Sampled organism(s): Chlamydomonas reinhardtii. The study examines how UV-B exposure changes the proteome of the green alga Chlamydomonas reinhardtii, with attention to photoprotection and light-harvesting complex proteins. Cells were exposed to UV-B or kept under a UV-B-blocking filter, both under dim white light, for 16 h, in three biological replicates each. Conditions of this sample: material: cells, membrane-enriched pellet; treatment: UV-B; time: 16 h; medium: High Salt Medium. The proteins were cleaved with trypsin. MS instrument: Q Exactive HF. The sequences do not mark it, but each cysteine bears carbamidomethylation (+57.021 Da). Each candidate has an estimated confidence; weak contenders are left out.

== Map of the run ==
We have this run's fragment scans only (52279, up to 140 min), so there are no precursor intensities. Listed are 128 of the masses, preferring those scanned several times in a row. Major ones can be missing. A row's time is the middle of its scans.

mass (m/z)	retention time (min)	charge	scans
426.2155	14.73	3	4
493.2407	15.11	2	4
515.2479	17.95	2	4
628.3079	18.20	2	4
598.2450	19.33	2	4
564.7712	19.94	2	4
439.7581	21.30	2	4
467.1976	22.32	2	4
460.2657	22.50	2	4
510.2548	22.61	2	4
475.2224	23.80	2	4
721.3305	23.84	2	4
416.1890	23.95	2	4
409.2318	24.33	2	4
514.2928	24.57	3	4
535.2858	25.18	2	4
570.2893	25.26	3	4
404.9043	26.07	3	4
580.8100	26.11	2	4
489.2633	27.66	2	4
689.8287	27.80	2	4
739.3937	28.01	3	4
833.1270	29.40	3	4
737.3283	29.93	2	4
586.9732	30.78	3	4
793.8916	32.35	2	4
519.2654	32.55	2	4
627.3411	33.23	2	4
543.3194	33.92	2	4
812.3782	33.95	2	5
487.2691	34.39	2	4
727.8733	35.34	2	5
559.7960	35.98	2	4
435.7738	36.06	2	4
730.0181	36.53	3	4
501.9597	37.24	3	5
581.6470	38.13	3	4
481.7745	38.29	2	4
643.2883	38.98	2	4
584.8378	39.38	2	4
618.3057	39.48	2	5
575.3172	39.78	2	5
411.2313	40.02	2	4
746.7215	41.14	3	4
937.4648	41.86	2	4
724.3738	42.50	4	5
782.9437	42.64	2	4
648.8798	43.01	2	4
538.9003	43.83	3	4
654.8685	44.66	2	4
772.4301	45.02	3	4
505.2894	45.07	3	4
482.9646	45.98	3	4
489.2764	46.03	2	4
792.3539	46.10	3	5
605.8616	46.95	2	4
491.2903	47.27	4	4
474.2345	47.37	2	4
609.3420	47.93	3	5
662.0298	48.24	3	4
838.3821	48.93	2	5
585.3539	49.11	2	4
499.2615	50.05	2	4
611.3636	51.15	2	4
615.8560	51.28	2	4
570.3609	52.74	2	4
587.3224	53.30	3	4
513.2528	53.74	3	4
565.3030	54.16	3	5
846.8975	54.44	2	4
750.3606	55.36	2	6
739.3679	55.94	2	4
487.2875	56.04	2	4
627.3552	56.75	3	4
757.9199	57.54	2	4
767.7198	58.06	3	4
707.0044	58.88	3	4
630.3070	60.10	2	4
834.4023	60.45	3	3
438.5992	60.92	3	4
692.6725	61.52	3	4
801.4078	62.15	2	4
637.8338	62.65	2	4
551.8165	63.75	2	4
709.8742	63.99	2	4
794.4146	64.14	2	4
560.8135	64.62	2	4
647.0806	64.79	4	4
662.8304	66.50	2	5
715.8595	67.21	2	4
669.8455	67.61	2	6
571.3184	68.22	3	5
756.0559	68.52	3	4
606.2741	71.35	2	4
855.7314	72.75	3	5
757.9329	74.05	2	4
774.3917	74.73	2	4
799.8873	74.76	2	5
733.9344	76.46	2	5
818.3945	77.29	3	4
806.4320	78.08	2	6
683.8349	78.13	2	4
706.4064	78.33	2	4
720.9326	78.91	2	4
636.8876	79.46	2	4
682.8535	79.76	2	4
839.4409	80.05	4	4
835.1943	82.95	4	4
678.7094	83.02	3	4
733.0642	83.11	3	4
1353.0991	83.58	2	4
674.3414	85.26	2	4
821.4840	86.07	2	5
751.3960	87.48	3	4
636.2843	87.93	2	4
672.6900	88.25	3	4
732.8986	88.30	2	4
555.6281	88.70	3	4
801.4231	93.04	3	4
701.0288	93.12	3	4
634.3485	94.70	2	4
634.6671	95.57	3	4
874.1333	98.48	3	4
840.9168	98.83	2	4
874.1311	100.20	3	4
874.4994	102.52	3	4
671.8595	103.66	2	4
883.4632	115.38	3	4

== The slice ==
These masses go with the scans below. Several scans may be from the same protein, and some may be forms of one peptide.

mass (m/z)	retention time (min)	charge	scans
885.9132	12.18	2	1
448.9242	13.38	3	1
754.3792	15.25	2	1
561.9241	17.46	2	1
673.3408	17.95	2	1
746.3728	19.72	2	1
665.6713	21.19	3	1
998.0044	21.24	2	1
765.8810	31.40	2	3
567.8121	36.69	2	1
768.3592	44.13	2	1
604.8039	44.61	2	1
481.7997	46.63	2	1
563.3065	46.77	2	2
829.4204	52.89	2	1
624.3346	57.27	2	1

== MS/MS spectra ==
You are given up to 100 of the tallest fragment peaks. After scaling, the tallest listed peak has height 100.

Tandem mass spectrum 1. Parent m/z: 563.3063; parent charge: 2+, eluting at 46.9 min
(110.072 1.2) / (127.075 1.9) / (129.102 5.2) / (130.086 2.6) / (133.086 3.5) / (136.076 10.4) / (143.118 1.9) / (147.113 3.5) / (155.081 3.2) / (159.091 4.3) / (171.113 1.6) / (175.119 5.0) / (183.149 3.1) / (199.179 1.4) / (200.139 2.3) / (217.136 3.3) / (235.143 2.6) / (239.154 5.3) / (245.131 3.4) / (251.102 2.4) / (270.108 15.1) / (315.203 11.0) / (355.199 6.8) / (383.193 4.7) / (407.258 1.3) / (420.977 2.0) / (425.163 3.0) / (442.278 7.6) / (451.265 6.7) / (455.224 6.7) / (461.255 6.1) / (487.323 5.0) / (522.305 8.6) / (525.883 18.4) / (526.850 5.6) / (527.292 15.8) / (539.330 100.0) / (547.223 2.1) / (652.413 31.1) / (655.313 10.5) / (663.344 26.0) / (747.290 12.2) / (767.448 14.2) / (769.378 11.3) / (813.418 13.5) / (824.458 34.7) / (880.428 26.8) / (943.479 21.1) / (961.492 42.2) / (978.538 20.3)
Ranked matches:
1) FGPGDLPPLGR, 99%
Protein: Chlorophyll antenna size regulatory protein (TLA1, Q8L439)
Fragment assignments: y5 at 539.330, y8 at 824.458, y6 at 652.413, y10 at 978.538, PGD internal at 270.108, y7 at 767.448, y5-NH3 at 522.305, y4 at 442.278, y9^2 at 461.255, y1 at 175.119, PGDL internal at 383.193, GP internal at 155.081, LG-CO internal at 143.118, LG internal at 171.113

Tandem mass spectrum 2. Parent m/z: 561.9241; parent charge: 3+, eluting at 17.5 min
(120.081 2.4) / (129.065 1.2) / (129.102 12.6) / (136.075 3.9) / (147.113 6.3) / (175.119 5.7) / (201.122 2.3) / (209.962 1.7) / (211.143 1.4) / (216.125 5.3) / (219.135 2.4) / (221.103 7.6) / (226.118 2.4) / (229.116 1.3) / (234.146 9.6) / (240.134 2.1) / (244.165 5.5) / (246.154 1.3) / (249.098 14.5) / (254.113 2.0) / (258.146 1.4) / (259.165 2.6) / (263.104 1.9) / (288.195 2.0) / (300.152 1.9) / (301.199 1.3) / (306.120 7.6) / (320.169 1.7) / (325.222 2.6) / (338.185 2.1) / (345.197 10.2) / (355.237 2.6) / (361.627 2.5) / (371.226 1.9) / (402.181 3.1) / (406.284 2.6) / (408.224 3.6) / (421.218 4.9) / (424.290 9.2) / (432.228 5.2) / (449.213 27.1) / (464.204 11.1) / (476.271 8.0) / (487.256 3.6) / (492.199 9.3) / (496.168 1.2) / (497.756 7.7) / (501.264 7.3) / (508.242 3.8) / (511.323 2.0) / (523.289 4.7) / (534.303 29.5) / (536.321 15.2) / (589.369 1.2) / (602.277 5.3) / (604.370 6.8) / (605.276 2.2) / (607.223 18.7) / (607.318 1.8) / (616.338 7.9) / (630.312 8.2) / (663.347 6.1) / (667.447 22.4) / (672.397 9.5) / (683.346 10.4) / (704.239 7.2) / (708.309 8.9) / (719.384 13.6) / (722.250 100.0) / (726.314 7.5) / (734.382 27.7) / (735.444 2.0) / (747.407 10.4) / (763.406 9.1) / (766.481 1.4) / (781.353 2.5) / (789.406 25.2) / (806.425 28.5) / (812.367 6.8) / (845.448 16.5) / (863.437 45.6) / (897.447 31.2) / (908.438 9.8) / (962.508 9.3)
Ranked matches:
1) [Gln->pyro-Glu]-QHGWDDVGSDKIESK, 99%
Protein: Arf-GAP domain-containing protein (CHLRE_17g715350v5, A0A2K3CPX5)
Fragment assignments: b6 at 722.250, y8 at 863.437, y7 at 806.425, y7-NH3 at 789.406, b5 at 607.223, y8-H2O at 845.448, b2 at 249.098, y6 at 719.384, y1-H2O at 129.102, a4 at 464.204, y2 at 234.146, y9 at 962.508, b4 at 492.199, y4 at 476.271, b3 at 306.120, a2 at 221.103, b6-H2O at 704.239, y5 at 604.370, y1 at 147.113, y8^2 at 432.228, b6^2 at 361.627, KIE internal at 371.226

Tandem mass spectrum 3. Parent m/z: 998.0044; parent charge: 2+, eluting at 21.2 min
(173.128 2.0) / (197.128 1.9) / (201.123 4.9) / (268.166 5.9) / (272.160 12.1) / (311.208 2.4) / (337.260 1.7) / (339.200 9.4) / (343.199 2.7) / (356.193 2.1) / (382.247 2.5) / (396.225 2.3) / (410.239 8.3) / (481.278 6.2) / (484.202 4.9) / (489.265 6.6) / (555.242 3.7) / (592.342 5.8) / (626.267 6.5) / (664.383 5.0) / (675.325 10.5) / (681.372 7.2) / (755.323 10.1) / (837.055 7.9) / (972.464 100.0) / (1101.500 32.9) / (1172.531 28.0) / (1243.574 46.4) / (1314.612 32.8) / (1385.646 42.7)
Ranked matches:
1) TVAAPVAAAAAEPAEGEAAEAK, 99%
Protein: Arf-GAP domain-containing protein (CHLRE_17g715350v5, A0A2K3CPX5)
Fragment assignments: y10 at 972.464, y13 at 1243.574, y15 at 1385.646, y11 at 1101.500, y14 at 1314.612, y12 at 1172.531, b3 at 272.160, y7 at 675.325, VAAP internal at 339.200, PVAAA internal at 410.239, y5 at 489.265, PVAAAA internal at 481.278, APV internal at 268.166, b7-H2O at 592.342, PAEGE internal at 484.202, b2 at 201.123, PAEGEA internal at 555.242, b4 at 343.199, a2 at 173.128, PV internal at 197.128

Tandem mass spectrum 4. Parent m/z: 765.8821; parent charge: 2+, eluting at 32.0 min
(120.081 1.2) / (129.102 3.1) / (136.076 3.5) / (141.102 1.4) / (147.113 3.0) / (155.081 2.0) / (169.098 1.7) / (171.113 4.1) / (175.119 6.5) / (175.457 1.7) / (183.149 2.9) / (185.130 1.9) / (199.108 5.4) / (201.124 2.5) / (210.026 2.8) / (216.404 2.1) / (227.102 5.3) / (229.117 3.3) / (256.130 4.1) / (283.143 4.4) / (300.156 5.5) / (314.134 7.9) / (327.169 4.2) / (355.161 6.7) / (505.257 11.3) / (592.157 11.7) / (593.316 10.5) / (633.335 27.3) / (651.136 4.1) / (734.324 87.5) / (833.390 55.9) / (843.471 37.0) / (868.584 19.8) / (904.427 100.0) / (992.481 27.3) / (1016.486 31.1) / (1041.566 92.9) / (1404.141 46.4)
Ranked matches:
1) ISPESLAVGGDAVCR, 90%
Protein: C-terminal processing peptidase (CHLRE_10g420550v5, A0A2K3D954)
Fragment assignments: y9 at 904.427, y7 at 734.324, y8 at 833.390, y4 at 505.257, SPE internal at 314.134, y1 at 175.119, PE-CO internal at 199.108, PE internal at 227.102, AV internal at 171.113, b2 at 201.124, LA internal at 185.130

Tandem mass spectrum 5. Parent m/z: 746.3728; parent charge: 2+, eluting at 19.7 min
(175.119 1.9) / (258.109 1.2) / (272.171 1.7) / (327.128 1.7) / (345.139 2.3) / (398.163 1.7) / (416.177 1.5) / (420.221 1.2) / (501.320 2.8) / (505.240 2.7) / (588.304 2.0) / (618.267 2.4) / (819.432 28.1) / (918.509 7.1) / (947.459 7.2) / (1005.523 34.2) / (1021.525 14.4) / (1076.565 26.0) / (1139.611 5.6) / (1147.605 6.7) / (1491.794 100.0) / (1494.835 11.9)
Ranked matches:
1) SAADAASVATNLSASR, 90%
Protein: Rhodanese domain-containing protein (CHLRE_09g416850v5, A0A2K3DG19)
Fragment assignments: y10 at 1005.523, y8 at 819.432, y11 at 1076.565, y9 at 918.509, y12 at 1147.605, b4 at 345.139, y1 at 175.119, b4-H2O at 327.128, b5-H2O at 398.163, b5 at 416.177, y4 at 420.221, AAD internal at 258.109

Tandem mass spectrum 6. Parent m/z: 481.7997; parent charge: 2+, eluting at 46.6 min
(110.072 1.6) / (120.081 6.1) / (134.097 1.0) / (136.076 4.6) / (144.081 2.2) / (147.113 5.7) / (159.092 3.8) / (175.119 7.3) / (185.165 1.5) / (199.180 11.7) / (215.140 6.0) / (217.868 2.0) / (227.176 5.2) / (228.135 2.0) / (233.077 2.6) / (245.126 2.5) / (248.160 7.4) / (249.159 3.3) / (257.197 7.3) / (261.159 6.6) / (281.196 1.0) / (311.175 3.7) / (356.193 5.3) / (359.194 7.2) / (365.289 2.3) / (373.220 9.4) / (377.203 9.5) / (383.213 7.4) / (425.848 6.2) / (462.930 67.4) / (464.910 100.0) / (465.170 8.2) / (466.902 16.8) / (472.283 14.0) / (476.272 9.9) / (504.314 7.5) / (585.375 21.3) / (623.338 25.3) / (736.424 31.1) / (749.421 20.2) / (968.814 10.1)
Ranked matches:
1) ILIFVETK, 99%
Protein: RNA helicase (CHLRE_01g028200v5, A0A2K3E6J3)
Fragment assignments: y6 at 736.424, y5 at 623.338, a2 at 199.180, y4 at 476.272, y3 at 377.203, y2 at 248.160, y3-H2O at 359.194, F immonium at 120.081, y1 at 147.113, b2 at 227.176

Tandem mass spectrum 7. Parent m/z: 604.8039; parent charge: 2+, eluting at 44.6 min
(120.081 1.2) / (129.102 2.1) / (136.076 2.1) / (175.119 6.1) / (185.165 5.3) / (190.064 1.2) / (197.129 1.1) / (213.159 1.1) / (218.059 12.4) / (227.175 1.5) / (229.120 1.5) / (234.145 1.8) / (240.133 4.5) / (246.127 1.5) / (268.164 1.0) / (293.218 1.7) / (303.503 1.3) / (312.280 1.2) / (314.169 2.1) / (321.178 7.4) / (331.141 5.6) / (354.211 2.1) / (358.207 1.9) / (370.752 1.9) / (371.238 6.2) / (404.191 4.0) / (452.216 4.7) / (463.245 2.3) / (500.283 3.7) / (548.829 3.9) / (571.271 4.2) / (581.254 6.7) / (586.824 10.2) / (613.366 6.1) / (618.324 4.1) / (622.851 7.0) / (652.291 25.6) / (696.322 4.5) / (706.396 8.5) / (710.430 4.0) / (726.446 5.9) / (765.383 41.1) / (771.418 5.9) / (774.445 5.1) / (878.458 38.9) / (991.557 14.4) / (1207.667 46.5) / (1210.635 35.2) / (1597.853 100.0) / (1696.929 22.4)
Ranked matches:
1) GCLLLAEMSSK, 99%
Protein: Uridine 5'-monophosphate synthase (CHLRE_01g048950v5, A0A2K3E7W9)
Fragment assignments: y7 at 765.383, y8 at 878.458, y6 at 652.291, y9 at 991.557, b2 at 218.059, y3 at 321.178, y5 at 581.254, b3 at 331.141, y4 at 452.216, LAE internal at 314.169, y1-H2O at 129.102, y2 at 234.145, a2 at 190.064

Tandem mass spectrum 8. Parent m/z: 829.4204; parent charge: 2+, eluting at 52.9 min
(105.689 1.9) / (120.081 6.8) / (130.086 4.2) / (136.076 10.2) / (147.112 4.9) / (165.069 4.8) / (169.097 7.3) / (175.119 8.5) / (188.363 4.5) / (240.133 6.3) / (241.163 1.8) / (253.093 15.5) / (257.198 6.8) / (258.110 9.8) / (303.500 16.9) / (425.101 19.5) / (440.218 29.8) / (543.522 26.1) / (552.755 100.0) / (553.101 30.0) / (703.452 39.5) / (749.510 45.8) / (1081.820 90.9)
Ranked matches: no reliable match

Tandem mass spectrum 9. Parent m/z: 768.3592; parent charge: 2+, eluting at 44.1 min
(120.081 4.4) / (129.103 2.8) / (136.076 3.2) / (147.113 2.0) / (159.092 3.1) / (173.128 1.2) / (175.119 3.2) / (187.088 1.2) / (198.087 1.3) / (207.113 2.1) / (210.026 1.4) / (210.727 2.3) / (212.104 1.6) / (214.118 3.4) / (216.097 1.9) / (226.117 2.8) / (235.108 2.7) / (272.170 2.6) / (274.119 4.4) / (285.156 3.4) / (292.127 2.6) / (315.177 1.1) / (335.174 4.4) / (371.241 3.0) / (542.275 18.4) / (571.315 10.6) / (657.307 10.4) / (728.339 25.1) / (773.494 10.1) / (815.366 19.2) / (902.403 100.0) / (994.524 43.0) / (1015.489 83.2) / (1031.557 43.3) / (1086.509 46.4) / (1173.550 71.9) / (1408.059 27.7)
Ranked matches:
1) FSGASAISSADYFGR, 99%
Protein: Arf-GAP domain-containing protein (CHLRE_17g715350v5, A0A2K3CPX5)
Fragment assignments: y8 at 902.403, y9 at 1015.489, y11 at 1173.550, y10 at 1086.509, y6 at 728.339, y7 at 815.366, y4 at 542.275, y5 at 657.307, F immonium at 120.081, b3-H2O at 274.119, y1 at 175.119, Y immonium at 136.076, b2 at 235.108, b3 at 292.127, a2 at 207.113, SGA internal at 216.097, SGA-H2O internal at 198.087

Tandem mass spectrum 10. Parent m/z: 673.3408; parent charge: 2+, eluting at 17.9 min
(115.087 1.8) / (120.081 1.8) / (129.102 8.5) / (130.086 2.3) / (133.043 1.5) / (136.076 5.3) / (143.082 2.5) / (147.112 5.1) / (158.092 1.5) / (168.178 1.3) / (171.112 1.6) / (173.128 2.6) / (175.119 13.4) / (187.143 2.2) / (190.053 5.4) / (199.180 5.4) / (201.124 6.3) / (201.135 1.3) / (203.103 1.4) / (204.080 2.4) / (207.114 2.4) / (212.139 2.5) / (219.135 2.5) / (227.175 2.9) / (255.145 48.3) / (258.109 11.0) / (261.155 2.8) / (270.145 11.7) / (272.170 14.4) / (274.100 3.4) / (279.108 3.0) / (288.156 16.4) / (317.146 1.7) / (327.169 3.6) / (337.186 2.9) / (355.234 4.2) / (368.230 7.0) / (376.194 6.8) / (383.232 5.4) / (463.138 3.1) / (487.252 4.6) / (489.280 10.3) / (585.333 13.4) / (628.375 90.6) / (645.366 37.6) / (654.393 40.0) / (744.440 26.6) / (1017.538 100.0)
Ranked matches:
1) AADASGEVGVLSGGR, 99%
Protein: Uncharacterized protein (CHLRE_02g143650v5, A0A2K3E3Z3)
Fragment assignments: y11 at 1017.538, y7 at 645.366, y8 at 744.440, y1 at 175.119, b3 at 258.109, y5 at 489.280, y4 at 376.194, b2 at 143.082, a2 at 115.087, y1-NH3 at 158.092

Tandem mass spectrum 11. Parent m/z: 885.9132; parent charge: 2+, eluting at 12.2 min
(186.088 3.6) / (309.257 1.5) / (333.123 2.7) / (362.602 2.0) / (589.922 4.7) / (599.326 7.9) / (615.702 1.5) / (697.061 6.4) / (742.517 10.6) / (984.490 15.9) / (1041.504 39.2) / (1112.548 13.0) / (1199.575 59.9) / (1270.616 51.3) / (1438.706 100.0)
Ranked matches:
1) GGAM[Oxidation]PAASAGGGGVDAAGGAPR, 90%
Protein: Rhodanese domain-containing protein (CHLRE_09g416850v5, A0A2K3DG19)
Fragment assignments: y18 at 1438.706, y15 at 1199.575, y16 at 1270.616, y13 at 1041.504, y12 at 984.490, y14 at 1112.548, y7 at 599.326, b3 at 186.088, b4 at 333.123

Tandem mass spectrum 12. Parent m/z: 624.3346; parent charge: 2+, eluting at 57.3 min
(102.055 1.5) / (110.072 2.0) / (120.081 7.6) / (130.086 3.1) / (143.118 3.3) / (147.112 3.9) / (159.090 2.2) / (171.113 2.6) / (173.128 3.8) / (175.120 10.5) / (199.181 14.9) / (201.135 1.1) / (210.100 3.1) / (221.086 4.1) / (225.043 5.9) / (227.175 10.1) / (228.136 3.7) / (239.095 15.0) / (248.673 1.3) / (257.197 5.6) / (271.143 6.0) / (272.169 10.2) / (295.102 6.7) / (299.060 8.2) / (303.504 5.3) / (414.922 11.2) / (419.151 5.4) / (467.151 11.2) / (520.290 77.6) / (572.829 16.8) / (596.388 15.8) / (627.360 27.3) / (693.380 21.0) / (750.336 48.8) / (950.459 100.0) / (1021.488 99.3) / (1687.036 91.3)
Ranked matches:
1) LLASLDDPFTR, 85%
Protein: C-terminal processing peptidase (CHLRE_10g420550v5, A0A2K3D954)
Fragment assignments: y8 at 950.459, y9 at 1021.488, y4 at 520.290, y6 at 750.336, a2 at 199.181, y1 at 175.120, b2 at 227.175, F immonium at 120.081

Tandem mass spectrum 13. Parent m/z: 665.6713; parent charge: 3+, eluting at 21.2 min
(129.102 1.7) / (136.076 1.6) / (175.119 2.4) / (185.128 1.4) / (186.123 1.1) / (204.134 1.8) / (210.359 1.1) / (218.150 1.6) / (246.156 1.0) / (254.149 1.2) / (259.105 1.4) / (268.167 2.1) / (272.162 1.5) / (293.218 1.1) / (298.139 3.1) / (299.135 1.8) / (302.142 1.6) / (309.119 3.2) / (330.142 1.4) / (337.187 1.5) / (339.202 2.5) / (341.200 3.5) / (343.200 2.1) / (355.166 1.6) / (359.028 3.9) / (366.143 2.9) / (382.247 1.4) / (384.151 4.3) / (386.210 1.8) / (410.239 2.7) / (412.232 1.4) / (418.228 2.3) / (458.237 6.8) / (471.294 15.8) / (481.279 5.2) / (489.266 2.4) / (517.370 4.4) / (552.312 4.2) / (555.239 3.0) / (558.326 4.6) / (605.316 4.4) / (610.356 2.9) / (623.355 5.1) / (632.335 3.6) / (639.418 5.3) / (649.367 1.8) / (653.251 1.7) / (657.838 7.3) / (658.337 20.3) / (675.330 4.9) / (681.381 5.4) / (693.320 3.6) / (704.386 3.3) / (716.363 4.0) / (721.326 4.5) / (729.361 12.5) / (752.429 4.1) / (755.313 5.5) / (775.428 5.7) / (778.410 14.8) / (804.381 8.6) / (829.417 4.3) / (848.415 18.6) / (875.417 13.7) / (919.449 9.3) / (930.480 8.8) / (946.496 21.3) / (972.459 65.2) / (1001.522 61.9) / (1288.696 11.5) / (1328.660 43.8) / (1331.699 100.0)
The same neutral mass as scan 3, at another charge and at about the same time. Shared peaks include that scan's b3, b4, y5, y7 and y10.
Ranked matches:
1) TVAAPVAAAAAEPAEGEAAEAK, 99%
Protein: Arf-GAP domain-containing protein (CHLRE_17g715350v5, A0A2K3CPX5)
Fragment assignments: y10 at 972.459, y9 at 875.417, y8 at 804.381, b8 at 681.381, y7 at 675.330, b9 at 752.429, y15^2 at 693.320, b7 at 610.356, y5 at 489.266, y4 at 418.228, b4 at 343.200, y1-H2O at 129.102, y2 at 218.150, b3 at 272.162, b3-H2O at 254.149

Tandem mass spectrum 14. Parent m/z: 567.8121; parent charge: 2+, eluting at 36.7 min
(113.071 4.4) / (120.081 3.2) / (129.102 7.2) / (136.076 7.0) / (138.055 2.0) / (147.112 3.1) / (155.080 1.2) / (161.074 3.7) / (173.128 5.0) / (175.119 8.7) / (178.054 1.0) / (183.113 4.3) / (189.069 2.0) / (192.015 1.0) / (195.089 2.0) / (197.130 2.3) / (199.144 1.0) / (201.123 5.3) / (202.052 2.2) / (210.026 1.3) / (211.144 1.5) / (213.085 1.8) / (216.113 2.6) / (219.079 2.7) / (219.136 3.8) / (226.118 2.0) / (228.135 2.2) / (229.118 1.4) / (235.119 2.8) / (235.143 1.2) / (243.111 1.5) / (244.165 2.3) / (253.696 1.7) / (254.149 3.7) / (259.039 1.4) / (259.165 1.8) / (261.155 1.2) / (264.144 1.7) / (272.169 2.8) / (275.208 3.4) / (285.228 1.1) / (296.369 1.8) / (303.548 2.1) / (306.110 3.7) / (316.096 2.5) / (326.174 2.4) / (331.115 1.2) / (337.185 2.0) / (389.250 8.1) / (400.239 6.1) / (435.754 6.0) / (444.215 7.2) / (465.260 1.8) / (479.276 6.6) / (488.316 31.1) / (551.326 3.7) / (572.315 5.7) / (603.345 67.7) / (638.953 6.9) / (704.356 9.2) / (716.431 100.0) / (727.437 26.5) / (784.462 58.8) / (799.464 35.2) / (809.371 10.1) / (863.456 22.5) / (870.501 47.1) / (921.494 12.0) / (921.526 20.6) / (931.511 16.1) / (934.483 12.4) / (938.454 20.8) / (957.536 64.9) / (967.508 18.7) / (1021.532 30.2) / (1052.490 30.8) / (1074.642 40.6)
Ranked matches:
1) LSAM[Oxidation]LDVLTR, 99%
Protein: Uridine 5'-monophosphate synthase (CHLRE_01g048950v5, A0A2K3E7W9)
Fragment assignments: y6 at 716.431, y5 at 603.345, y9-CH4SO at 957.536, y8-CH4SO at 870.501, y7-CH4SO at 799.464, y4 at 488.316, y9 at 1021.532, y7 at 863.456, y1 at 175.119, y3 at 389.250, b2 at 201.123, a2 at 173.128, b2-H2O at 183.113, b3-H2O at 254.149, SAM[Oxidation] internal at 306.110, a3 at 244.165

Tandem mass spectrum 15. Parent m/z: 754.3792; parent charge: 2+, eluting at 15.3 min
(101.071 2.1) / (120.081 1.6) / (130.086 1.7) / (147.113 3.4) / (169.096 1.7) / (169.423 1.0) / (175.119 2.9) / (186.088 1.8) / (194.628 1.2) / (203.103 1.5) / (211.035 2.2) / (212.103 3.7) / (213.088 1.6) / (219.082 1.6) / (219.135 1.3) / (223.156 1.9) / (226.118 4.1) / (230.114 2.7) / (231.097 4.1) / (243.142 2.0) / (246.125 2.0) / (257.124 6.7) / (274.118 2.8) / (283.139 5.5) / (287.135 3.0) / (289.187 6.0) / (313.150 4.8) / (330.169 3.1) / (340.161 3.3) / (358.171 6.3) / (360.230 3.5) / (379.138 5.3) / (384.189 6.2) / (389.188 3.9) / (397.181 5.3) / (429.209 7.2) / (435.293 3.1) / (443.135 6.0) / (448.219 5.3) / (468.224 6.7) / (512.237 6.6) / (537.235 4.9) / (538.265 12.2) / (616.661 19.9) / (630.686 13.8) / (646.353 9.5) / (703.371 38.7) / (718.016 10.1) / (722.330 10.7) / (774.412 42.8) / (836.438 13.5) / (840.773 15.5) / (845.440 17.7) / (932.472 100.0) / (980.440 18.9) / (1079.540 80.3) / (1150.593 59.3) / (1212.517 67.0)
Ranked matches:
1) AGQTAFSAAGGAASAAAK, 99%
Protein: Rhodanese domain-containing protein (CHLRE_09g416850v5, A0A2K3DG19)
Fragment assignments: y12 at 932.472, y13 at 1079.540, y14 at 1150.593, y10 at 774.412, y9 at 703.371, y11 at 845.440, y8 at 646.353, b5 at 429.209, b3 at 257.124, b4 at 358.171, y3 at 289.187, QTAF internal at 448.219, QT-H2O internal at 212.103, y4 at 360.230, y1 at 147.113, b4-H2O at 340.161, GQT internal at 287.135, QT internal at 230.114, a2 at 101.071, GQ internal at 186.088, y1-NH3 at 130.086, F immonium at 120.081

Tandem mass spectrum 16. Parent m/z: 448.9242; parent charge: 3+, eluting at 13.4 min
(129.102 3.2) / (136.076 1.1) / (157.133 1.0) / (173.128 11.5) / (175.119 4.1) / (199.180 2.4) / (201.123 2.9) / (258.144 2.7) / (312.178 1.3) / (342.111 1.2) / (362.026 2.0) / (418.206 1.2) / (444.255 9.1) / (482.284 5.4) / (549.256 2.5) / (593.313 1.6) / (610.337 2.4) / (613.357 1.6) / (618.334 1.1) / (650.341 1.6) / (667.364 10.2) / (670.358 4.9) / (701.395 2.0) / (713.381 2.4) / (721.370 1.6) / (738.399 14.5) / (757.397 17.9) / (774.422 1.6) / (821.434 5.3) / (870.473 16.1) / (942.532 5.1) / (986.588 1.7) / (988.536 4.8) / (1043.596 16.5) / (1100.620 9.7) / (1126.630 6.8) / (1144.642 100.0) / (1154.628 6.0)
Ranked matches:
1) TVTGVLSSRPTAR, 99%
Protein: ABC transporter domain-containing protein (CHLRE_11g467781v5, A0A2K3D802)
Fragment assignments: y11 at 1144.642, y7-NH3 at 757.397, y10 at 1043.596, y8-NH3 at 870.473, a2 at 173.128, y4 at 444.255, y11-H2O at 1126.630, y6-NH3 at 670.358, y1 at 175.119, b2 at 201.123, VTG internal at 258.144, y12-H2O^2 at 613.357, y7 at 774.422
Probably co-isolated: LLETM[Oxidation]AGQGLHR (3+, m/z 447.90): y2 at 312.178, y4 at 482.284, y5 at 610.337, y6 at 667.364, y7 at 738.399

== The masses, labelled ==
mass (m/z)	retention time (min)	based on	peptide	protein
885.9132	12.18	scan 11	GGAM[Oxidation]PAASAGGGGVDAAGGAPR	Rhodanese domain-containing protein (A0A2K3DG19)
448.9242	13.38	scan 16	TVTGVLSSRPTAR	ABC transporter domain-containing protein (A0A2K3D802)
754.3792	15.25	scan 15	AGQTAFSAAGGAASAAAK	Rhodanese domain-containing protein (A0A2K3DG19)
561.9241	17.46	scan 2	[Gln->pyro-Glu]-QHGWDDVGSDKIESK	Arf-GAP domain-containing protein (A0A2K3CPX5)
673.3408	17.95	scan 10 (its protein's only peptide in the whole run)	AADASGEVGVLSGGR	Uncharacterized protein (A0A2K3E3Z3) (rests on one peptide)
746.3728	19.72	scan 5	SAADAASVATNLSASR	Rhodanese domain-containing protein (A0A2K3DG19)
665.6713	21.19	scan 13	TVAAPVAAAAAEPAEGEAAEAK	Arf-GAP domain-containing protein (A0A2K3CPX5)
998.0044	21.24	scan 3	TVAAPVAAAAAEPAEGEAAEAK	Arf-GAP domain-containing protein (A0A2K3CPX5)
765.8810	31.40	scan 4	ISPESLAVGGDAVCR	C-terminal processing peptidase (A0A2K3D954)
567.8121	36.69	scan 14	LSAM[Oxidation]LDVLTR	Uridine 5'-monophosphate synthase (A0A2K3E7W9)
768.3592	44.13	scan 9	FSGASAISSADYFGR	Arf-GAP domain-containing protein (A0A2K3CPX5)
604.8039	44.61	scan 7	GCLLLAEMSSK	Uridine 5'-monophosphate synthase (A0A2K3E7W9)
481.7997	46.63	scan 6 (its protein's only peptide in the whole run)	ILIFVETK	RNA helicase (A0A2K3E6J3) (rests on one peptide)
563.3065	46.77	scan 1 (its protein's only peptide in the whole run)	FGPGDLPPLGR	TLA1 (rests on one peptide)
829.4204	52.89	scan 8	unlabelled	-
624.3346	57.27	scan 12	LLASLDDPFTR	C-terminal processing peptidase (A0A2K3D954)

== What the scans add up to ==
- Scans 2, 3, 9 and 13: 3 peptides of Arf-GAP domain-containing protein (CHLRE_17g715350v5, A0A2K3CPX5). These scans cover residues 93-107, 166-187 and 359-373 of its 443 residues.
- Scans 4 and 12: 2 peptides of C-terminal processing peptidase (CHLRE_10g420550v5, A0A2K3D954). These scans cover residues 160-170 and 477-491 of its 503 residues.
- Scans 5, 11 and 15: 3 peptides of Rhodanese domain-containing protein (CHLRE_09g416850v5, A0A2K3DG19). These scans cover residues 327-342, 718-739 and 1069-1086 of its 1690 residues.
- Scans 7 and 14: 2 peptides of Uridine 5'-monophosphate synthase (CHLRE_01g048950v5, A0A2K3E7W9). These scans cover residues 204-213 and 395-405 of its 514 residues.